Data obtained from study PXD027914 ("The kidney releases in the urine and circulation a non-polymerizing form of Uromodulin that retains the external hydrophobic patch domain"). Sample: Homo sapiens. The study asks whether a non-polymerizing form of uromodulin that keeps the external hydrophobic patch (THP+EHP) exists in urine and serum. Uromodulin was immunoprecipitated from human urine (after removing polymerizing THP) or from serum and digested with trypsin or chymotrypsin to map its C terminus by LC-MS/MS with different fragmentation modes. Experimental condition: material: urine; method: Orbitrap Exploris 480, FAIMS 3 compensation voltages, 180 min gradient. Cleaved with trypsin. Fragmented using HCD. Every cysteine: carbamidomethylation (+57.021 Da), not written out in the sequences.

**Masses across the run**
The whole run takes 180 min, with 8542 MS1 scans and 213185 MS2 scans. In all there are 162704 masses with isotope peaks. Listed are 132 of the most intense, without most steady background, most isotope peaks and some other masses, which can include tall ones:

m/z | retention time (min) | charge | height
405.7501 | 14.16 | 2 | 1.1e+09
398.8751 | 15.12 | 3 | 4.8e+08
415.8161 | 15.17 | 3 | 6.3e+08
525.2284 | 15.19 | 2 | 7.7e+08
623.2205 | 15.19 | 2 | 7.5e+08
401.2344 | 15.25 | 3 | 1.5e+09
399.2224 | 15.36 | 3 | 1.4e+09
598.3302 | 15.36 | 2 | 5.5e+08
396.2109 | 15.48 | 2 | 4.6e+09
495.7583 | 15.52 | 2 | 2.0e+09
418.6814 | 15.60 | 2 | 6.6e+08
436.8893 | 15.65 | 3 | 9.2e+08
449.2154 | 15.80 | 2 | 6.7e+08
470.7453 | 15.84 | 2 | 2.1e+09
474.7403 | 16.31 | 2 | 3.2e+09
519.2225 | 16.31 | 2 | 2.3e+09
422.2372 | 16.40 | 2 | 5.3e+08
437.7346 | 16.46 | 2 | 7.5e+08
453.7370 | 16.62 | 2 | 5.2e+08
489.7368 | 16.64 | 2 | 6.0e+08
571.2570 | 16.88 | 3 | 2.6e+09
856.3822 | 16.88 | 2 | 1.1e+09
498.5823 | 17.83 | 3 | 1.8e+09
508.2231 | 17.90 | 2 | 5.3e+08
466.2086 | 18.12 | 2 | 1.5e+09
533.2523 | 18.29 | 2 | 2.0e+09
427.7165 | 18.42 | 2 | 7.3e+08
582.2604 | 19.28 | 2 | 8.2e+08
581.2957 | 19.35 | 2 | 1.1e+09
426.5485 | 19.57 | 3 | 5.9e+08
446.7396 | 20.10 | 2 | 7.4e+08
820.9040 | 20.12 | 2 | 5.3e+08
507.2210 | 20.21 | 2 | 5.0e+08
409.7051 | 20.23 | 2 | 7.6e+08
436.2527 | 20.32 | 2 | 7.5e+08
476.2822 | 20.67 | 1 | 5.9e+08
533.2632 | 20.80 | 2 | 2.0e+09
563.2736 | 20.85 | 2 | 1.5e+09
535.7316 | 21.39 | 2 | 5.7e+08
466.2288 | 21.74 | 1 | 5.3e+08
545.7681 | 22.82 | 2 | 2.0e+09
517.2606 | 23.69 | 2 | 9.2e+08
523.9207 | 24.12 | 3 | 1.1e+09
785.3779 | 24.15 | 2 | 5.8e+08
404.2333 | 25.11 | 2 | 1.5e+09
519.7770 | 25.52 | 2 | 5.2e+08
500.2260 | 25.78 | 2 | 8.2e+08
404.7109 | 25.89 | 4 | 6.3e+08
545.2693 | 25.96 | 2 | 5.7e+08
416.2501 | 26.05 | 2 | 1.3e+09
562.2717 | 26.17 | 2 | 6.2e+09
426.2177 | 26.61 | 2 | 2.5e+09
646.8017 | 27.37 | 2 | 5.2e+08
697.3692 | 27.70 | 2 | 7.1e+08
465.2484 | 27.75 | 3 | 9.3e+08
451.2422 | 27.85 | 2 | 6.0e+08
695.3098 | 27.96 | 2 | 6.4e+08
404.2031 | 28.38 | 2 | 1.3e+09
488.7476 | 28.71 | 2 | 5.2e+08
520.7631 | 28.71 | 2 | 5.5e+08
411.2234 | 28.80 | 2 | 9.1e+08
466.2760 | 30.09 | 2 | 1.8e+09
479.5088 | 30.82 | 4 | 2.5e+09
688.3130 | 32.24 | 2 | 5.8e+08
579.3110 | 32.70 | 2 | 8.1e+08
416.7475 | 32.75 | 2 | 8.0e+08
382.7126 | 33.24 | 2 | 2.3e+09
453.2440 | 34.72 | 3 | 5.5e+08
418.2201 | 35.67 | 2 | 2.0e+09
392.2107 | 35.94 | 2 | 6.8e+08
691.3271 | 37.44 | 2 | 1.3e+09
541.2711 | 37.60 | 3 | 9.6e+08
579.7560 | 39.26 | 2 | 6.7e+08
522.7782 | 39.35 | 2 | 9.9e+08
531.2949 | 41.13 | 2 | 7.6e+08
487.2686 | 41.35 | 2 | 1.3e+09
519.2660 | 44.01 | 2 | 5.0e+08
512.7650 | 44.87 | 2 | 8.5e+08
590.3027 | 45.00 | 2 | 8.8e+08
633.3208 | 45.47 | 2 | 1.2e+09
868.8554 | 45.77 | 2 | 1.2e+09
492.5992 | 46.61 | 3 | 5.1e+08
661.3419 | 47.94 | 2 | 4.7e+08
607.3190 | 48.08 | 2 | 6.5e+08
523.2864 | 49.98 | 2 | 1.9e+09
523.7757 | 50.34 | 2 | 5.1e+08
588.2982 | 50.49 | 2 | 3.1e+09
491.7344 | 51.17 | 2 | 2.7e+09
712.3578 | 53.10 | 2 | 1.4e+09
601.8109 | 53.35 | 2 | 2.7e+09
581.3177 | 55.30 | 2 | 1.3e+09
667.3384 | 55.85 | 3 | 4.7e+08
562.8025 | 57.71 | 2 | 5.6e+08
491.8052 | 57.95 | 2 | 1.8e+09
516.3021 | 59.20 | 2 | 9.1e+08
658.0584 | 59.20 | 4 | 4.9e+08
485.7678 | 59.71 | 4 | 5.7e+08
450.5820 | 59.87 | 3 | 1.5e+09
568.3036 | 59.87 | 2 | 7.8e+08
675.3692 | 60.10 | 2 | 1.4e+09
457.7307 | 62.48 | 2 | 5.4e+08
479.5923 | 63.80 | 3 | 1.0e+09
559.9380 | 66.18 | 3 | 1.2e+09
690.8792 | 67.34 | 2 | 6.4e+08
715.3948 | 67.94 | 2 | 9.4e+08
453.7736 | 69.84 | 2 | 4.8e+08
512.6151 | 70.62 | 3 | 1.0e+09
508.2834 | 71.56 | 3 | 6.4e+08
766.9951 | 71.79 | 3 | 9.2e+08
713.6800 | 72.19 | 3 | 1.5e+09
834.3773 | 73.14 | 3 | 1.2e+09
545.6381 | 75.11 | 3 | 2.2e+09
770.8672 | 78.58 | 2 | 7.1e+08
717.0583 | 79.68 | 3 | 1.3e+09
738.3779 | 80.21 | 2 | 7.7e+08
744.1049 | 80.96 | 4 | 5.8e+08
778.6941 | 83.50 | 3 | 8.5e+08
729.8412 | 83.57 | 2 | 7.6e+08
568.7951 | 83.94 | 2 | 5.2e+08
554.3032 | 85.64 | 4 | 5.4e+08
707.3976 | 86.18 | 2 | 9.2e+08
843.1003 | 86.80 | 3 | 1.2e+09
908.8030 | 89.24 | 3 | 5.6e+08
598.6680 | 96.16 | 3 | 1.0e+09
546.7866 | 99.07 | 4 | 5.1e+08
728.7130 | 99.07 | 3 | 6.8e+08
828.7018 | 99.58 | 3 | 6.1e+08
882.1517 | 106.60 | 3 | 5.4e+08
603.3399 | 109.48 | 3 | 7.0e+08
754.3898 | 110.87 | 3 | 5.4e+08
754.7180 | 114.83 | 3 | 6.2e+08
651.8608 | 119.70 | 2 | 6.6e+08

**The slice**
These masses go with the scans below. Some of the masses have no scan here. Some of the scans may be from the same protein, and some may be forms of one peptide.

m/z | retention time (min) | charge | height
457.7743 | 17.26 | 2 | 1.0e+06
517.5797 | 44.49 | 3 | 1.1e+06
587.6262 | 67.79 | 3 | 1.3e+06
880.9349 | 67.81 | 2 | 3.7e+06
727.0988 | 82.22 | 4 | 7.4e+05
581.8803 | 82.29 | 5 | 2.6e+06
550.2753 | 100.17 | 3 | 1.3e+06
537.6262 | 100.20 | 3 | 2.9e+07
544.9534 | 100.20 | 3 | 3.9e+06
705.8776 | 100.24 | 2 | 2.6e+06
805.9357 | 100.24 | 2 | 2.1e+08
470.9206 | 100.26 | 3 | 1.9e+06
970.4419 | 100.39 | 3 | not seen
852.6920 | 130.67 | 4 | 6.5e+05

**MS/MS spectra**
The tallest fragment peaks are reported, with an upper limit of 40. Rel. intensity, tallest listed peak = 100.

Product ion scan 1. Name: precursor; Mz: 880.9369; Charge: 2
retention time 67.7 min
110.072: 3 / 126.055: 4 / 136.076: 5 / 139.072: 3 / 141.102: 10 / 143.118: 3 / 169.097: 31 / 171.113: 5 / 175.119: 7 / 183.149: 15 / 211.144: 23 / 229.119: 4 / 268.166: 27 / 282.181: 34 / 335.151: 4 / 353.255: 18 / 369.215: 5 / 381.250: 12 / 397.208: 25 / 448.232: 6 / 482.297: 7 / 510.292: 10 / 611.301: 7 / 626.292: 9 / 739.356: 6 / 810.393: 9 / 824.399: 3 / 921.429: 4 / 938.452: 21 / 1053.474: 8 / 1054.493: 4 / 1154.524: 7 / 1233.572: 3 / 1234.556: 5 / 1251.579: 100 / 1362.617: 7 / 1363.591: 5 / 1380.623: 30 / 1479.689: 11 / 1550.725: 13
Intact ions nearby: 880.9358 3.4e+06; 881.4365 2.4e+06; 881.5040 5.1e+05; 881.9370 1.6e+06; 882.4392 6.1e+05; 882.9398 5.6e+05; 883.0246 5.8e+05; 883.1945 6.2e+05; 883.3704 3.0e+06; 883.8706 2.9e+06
Rank 1: LPAVEPTDQAQYLCR (secure)
From: Basement membrane-specific heparan sulfate proteoglycan core protein (HSPG2, P98160)
Assignments: y1 = 175.119; y2 = 335.151; y3 = 448.232; y4 = 611.301; y5 = 739.356; y6 = 810.393; y7 = 938.452; y8 = 1053.474; y9 = 1154.524; y10 = 1251.579; y10^2 = 626.292; y11 = 1380.623; y12 = 1479.689; y13 = 1550.725; y14^2 = 824.399; b2 = 211.144; b3 = 282.181; b4 = 381.250; b5 = 510.292; y7-NH3 = 921.429; y10-H2O = 1233.572; y10-NH3 = 1234.556; y11-H2O = 1362.617; y11-NH3 = 1363.591; a2 = 183.149; a4 = 353.255; a5 = 482.297; internal PA-CO = 141.102; internal AV-CO = 143.118; internal PA = 169.097; internal AV = 171.113; internal VE = 229.119; internal PAV = 268.166; internal PAVE = 397.208; immonium Y = 136.076

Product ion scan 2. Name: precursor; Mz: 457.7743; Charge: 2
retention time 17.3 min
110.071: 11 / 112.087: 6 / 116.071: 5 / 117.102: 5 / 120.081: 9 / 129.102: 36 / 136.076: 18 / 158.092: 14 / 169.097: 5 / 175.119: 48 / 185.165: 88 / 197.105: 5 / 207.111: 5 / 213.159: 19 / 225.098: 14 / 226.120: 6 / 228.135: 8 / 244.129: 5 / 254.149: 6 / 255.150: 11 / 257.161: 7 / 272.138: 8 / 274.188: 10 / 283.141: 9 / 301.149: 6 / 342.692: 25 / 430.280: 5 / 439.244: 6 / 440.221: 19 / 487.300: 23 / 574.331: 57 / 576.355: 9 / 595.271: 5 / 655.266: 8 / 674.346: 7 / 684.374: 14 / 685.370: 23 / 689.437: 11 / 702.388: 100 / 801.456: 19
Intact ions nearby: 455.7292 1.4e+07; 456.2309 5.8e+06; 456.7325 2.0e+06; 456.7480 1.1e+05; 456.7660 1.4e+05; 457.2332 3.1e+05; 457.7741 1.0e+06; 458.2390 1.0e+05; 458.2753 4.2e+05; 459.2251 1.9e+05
Rank 1: IVQSGGVVR (secure)
From: Basement membrane-specific heparan sulfate proteoglycan core protein (HSPG2, P98160)
Assignments: y1 = 175.119; y2 = 274.188; y4 = 430.280; y5 = 487.300; y6 = 574.331; y7 = 702.388; y8 = 801.456; b2 = 213.159; y1-NH3 = 158.092; y2-NH3 = 257.161; y7-H2O = 684.374; y7-NH3 = 685.370; y7-H2O^2 = 342.692; a2 = 185.165; internal VQ = 228.135; internal SGGV = 301.149; immonium R-NH3 = 112.087

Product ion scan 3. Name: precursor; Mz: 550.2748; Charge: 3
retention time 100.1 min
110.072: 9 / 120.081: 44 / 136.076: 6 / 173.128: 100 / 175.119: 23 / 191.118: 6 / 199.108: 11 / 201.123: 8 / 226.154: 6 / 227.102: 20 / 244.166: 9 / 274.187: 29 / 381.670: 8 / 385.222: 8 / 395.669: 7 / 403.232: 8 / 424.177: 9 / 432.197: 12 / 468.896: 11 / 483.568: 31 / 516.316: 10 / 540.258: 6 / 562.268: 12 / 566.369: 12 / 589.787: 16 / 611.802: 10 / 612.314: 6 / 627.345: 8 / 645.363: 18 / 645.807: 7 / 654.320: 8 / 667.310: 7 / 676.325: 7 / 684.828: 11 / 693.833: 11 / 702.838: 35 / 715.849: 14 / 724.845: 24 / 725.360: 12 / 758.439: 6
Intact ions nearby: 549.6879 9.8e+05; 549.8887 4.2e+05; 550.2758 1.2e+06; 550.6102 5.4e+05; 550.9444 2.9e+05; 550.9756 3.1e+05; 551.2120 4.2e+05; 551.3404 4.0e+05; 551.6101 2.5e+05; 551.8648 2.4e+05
Rank 1: SLPEVPETIELEVR + a calcium ion in place of two protons (+37.947 Da) (site open) (probable)
From: Basement membrane-specific heparan sulfate proteoglycan core protein (HSPG2, P98160)
Assignments: y1 = 175.119; y2 = 274.187; y3 = 403.232; y4 = 516.316; y5 = 645.363; y6 = 758.439; y9^2 = 562.268; y10^2 = 611.802; y11^2 = 676.325; y12^2 = 724.845; y12^3 = 483.568; b2 = 201.123; y3-H2O = 385.222; y5-H2O = 627.345; y11-H2O^2 = 667.310; y12-H2O^2 = 715.849; a2 = 173.128; internal PE-CO = 199.108; internal PE = 227.102

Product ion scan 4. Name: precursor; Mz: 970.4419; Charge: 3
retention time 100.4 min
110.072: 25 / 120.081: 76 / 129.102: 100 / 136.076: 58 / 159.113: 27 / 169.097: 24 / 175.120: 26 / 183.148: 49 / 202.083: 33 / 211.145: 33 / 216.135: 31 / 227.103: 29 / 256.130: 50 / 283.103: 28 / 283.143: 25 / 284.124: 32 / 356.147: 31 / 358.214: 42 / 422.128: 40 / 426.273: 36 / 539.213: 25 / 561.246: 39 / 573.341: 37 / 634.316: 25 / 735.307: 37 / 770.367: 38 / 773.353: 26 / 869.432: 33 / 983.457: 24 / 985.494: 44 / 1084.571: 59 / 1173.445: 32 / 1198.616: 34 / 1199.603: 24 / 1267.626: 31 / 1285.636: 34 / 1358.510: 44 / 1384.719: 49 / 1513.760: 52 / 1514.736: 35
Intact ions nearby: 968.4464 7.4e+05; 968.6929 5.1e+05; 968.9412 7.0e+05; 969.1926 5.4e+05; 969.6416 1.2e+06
Rank 1: RLDLTYSFLGSQGIGQCYDSSPCER (uncertain)
From: Basement membrane-specific heparan sulfate proteoglycan core protein (HSPG2, P98160), if the peptide is right
Assignments: y1 = 175.120; y4 = 561.246; y6 = 735.307; y9 = 1173.445; y11 = 1358.510; immonium F = 120.081; immonium Y = 136.076

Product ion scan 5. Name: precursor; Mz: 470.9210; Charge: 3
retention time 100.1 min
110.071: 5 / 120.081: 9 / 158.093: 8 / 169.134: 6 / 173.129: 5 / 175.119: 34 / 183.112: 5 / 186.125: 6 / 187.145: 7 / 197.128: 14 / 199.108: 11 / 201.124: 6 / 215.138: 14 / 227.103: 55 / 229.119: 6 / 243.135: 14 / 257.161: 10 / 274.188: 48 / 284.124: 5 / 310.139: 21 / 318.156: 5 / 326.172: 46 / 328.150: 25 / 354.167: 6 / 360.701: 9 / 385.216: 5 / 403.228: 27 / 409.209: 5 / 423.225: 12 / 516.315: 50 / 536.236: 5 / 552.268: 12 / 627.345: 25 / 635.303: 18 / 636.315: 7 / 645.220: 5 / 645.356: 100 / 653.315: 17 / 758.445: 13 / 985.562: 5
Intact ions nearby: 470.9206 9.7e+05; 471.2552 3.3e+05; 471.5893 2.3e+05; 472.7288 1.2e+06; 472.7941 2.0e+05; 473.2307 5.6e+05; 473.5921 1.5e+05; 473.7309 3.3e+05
Compared with scan 3, this peptide measures about 238.06 Da lighter. The peaks in common include scan 3's y1, y2, y3, y4, y5 and y6.
Rank 1: PEVPETIELEVR (secure)
From: Basement membrane-specific heparan sulfate proteoglycan core protein (HSPG2, P98160)
Assignments: y1 = 175.119; y2 = 274.188; y3 = 403.228; y4 = 516.315; y5 = 645.356; y6 = 758.445; b2 = 227.103; b3 = 326.172; b4 = 423.225; b5 = 552.268; b6 = 653.315; y1-NH3 = 158.093; y2-NH3 = 257.161; y3-H2O = 385.216; y5-H2O = 627.345; b6-H2O = 635.303; a2 = 199.108; internal VP-CO = 169.134; internal TI-CO = 187.145; internal VP = 197.128; internal EV-CO = 201.124; internal TI = 215.138; internal EV = 229.119; internal IE = 243.135; internal PET-H2O = 310.139; internal PET = 328.150

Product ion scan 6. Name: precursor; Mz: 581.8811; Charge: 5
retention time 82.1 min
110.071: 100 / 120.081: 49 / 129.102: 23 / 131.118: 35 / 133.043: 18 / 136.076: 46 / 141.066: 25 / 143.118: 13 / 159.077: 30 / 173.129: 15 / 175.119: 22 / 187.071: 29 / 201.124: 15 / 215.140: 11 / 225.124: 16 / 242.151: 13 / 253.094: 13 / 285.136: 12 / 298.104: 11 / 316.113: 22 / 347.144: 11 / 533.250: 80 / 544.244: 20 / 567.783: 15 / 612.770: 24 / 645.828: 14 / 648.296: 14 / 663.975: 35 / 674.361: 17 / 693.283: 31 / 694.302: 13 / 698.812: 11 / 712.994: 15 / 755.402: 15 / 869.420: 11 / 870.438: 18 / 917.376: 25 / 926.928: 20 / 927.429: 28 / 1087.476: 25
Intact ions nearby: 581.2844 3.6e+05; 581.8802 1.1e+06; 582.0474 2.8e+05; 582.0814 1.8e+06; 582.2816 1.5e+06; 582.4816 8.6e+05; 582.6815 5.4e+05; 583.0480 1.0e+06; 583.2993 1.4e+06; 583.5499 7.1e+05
Rank 1: IQGEEIVFHDLN[Deamidated]LTAHGISHCPTCR (probable)
From: Basement membrane-specific heparan sulfate proteoglycan core protein (HSPG2, P98160)
Assignments: y1 = 175.119; y4 = 533.250; y5 = 693.283; y5^2 = 347.144; y7 = 917.376; y9 = 1087.476; y9^2 = 544.244; y10^2 = 612.770; y11^2 = 648.296; y12^2 = 698.812; y15^2 = 869.420; y16^2 = 926.928; y17^3 = 663.975; y18^3 = 712.994; b2 = 242.151; b2-NH3 = 225.124; internal GE-CO = 159.077; internal IS-CO = 173.129; internal GE = 187.071; internal IS = 201.124; internal LT = 215.140; internal HD = 253.094; internal FH = 285.136; internal GEE-H2O = 298.104; internal GEE = 316.113; immonium H = 110.071; immonium F = 120.081; immonium C(cam) = 133.043; y16^2 M+1 = 927.429

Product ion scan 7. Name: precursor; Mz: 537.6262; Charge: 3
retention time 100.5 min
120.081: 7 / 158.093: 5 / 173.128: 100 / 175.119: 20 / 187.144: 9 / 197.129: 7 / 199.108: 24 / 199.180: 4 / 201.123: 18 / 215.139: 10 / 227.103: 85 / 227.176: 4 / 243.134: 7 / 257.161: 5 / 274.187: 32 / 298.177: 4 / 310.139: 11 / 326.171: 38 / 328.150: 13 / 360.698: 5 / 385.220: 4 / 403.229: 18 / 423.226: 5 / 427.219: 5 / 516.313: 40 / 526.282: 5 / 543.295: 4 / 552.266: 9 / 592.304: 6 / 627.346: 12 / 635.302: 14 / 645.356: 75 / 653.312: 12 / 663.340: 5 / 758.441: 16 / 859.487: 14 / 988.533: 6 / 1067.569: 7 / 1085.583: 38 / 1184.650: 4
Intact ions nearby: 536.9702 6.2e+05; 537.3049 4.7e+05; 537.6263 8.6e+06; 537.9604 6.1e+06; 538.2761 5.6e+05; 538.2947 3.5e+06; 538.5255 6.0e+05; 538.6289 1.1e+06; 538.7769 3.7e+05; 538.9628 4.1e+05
Against scan 3, this peptide measures about 37.95 Da lighter. Shared peaks include that scan's b2, y1, y2, y3, y4, y5 and y6. Moved by the same mass, divided by the ion's charge: scan 3's y9^2 to 543.295.
Rank 1: SLPEVPETIELEVR (secure)
From: Basement membrane-specific heparan sulfate proteoglycan core protein (HSPG2, P98160)
Assignments: y1 = 175.119; y2 = 274.187; y3 = 403.229; y4 = 516.313; y5 = 645.356; y6 = 758.441; y7 = 859.487; y8 = 988.533; y9 = 1085.583; y9^2 = 543.295; y10 = 1184.650; b2 = 201.123; b3 = 298.177; b4 = 427.219; b5 = 526.282; y1-NH3 = 158.093; y2-NH3 = 257.161; y3-H2O = 385.220; y5-H2O = 627.346; y9-H2O = 1067.569; a2 = 173.128; internal TI-CO = 187.144; internal VP = 197.129; internal PE-CO = 199.108; internal TI = 215.139; internal PE = 227.103; internal IE = 243.134; internal PET-H2O = 310.139; internal PEV = 326.171; internal PET = 328.150; internal PEVP = 423.226; internal PEVPE = 552.266; internal PEVPET = 653.312

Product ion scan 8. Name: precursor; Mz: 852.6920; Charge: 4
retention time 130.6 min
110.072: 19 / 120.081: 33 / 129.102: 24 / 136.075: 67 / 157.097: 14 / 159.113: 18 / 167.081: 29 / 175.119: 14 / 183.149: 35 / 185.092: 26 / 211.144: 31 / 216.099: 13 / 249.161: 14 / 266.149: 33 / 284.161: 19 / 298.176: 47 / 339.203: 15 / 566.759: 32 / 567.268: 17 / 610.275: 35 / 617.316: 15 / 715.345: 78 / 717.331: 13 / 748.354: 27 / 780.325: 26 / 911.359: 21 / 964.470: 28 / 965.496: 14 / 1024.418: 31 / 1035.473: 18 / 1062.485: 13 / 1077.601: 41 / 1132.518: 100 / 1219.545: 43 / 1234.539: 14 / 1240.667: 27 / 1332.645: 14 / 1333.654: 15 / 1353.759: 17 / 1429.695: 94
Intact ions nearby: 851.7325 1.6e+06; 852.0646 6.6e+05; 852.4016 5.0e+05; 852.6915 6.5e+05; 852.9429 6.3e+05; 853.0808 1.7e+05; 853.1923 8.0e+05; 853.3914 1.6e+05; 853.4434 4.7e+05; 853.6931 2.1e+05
Rank 1: SQGLNLHTLLYLGGVEPSVPLSPATN[Deamidated]MSAHFR (probable)
From: Basement membrane-specific heparan sulfate proteoglycan core protein (HSPG2, P98160)
Assignments: y1 = 175.119; y5 = 617.316; y6 = 748.354; y9 = 1035.473; y10 = 1132.518; y10^2 = 566.759; y11 = 1219.545; y11^2 = 610.275; y12 = 1332.645; y13 = 1429.695; y13^2 = 715.345; b2 = 216.099; b10 = 1077.601; b11 = 1240.667; b12 = 1353.759; internal GV-CO = 129.102; internal GV = 157.097; internal PS-H2O = 167.081; internal PL-CO = 183.149; internal PS = 185.092; internal PL = 211.144; internal PSV-H2O = 266.149; internal PSV = 284.161; internal PLS = 298.176; immonium H = 110.072; immonium F = 120.081; immonium Y = 136.075; y12 M+1 = 1333.654

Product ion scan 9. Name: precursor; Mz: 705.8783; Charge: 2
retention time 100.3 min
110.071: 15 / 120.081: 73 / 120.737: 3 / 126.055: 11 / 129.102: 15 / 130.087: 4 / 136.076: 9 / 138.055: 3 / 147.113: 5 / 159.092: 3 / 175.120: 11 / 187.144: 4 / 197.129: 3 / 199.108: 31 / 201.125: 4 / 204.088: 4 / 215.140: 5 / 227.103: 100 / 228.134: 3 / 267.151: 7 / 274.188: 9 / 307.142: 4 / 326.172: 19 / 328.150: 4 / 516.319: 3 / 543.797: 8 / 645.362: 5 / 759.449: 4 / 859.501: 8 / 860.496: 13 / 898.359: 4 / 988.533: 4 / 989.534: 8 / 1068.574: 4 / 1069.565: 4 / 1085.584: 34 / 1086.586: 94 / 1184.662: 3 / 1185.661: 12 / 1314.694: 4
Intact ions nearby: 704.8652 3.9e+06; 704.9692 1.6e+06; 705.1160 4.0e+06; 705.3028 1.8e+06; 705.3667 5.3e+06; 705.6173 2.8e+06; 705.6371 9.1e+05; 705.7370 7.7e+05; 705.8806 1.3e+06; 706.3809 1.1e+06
Same neutral mass as scan 5, in a different charge state and at about the same time. Recurring here: scan 5's b2, b3, y1, y2, y4 and y5.
Rank 1: PEVPETIELEVR (secure)
From: Basement membrane-specific heparan sulfate proteoglycan core protein (HSPG2, P98160)
Assignments: y1 = 175.120; y2 = 274.188; y4 = 516.319; y5 = 645.362; y7 = 859.501; y8 = 988.533; y9 = 1085.584; y10 = 1184.662; b2 = 227.103; b3 = 326.172; y9-NH3 = 1068.574; a2 = 199.108; internal TI-CO = 187.144; internal VP = 197.129; internal TI = 215.140; internal PET = 328.150

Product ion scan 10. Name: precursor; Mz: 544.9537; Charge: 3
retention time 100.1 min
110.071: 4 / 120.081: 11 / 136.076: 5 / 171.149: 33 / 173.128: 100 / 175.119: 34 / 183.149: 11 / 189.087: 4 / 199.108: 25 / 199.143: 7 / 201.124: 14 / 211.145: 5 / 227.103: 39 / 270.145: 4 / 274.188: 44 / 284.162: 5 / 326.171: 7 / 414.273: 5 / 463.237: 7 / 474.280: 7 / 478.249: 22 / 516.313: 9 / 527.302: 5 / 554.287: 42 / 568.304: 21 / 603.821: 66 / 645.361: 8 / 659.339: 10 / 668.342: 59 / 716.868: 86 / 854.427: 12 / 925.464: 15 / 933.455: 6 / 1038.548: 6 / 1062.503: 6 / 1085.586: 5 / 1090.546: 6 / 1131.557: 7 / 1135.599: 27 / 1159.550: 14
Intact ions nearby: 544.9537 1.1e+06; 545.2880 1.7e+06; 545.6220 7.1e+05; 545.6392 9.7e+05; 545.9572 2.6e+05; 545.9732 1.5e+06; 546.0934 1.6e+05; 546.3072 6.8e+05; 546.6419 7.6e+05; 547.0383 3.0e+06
Compared with scan 7, the neutral mass is about 21.98 Da heavier. Shared peaks include that scan's b2, y1, y2, y4 and y5. Shifted by that mass, divided by the ion's charge: scan 7's y9^2 to 554.287.
Rank 1: SLPEVPETIELEVR with a sodium ion in place of a proton (+21.982 Da) (unlocalised) (probable)
From: Basement membrane-specific heparan sulfate proteoglycan core protein (HSPG2, P98160)
Assignments: y1 = 175.119; y2 = 274.188; y4 = 516.313; y5 = 645.361; y9^2 = 554.287; y10^2 = 603.821; y11^2 = 668.342; y12^2 = 716.868; y12^3 = 478.249; b2 = 201.124; y9-NH3 = 1090.546; y11-H2O^2 = 659.339; a2 = 173.128; internal LP-CO = 183.149; internal PE-CO = 199.108; internal LP = 211.145; internal PE = 227.103; internal PEV = 326.171

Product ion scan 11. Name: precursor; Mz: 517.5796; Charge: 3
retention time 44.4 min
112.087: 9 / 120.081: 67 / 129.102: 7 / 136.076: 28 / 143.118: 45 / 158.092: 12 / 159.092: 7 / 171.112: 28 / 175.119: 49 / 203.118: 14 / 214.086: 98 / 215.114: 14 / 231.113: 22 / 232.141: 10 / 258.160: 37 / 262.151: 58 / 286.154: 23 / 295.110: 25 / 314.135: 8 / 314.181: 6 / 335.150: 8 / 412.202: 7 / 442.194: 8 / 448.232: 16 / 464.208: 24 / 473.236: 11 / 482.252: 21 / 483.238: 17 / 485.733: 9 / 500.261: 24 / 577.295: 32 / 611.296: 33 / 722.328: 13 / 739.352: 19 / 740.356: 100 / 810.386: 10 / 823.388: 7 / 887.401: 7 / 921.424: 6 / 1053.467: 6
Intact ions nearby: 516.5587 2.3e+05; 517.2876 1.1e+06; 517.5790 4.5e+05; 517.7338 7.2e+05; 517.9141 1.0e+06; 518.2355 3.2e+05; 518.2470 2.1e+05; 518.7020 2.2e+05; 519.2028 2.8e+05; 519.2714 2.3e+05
Against scan 1, the neutral mass is about 210.14 Da lighter. Recurring here: scan 1's y1, y2, y3, y4, y5, y6 and y8. Shifted by that mass: scan 1's b4 to 171.112 (b2 here).
Rank 1: AVEPTDQAQYLCR (secure)
From: Basement membrane-specific heparan sulfate proteoglycan core protein (HSPG2, P98160)
Assignments: y1 = 175.119; y2 = 335.150; y3 = 448.232; y4 = 611.296; y5 = 739.352; y6 = 810.386; y8 = 1053.467; y12^2 = 740.356; b2 = 171.112; y1-NH3 = 158.092; y5-NH3 = 722.328; y7-NH3 = 921.424; a2 = 143.118; internal PTD = 314.135; internal PTDQ = 442.194; immonium R-NH3 = 112.087; immonium Y = 136.076

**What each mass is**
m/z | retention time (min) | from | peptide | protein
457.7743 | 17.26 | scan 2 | IVQSGGVVR | HSPG2
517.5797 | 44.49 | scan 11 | AVEPTDQAQYLCR | HSPG2
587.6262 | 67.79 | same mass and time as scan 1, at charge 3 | LPAVEPTDQAQYLCR | HSPG2
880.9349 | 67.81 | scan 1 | LPAVEPTDQAQYLCR | HSPG2
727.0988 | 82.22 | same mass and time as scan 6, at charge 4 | IQGEEIVFHDLN[Deamidated]LTAHGISHCPTCR | HSPG2
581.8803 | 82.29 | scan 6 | IQGEEIVFHDLN[Deamidated]LTAHGISHCPTCR | HSPG2
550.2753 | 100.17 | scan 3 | SLPEVPETIELEVR + a calcium ion in place of two protons (+37.947 Da) (site open) | HSPG2
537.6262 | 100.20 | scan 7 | SLPEVPETIELEVR | HSPG2
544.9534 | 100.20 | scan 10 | SLPEVPETIELEVR, carrying a sodium ion in place of a proton (+21.982 Da) at an undetermined site | HSPG2
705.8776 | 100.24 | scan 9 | PEVPETIELEVR | HSPG2
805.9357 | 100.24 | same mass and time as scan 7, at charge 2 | SLPEVPETIELEVR | HSPG2
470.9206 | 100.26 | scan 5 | PEVPETIELEVR | HSPG2
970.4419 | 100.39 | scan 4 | RLDLTYSFLGSQGIGQCYDSSPCER (uncertain) | HSPG2, if the peptide is right
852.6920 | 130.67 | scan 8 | SQGLNLHTLLYLGGVEPSVPLSPATN[Deamidated]MSAHFR | HSPG2

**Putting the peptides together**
- Scans 1, 2, 3, 5, 6, 7, 8, 9, 10 and 11: 7 peptides of Basement membrane-specific heparan sulfate proteoglycan core protein (HSPG2, P98160). These scans cover residues 1920-1934, 3533-3541, 3825-3849, 4043-4074 and 4222-4235 of its 4391 residues. Scan 4 may belong here too.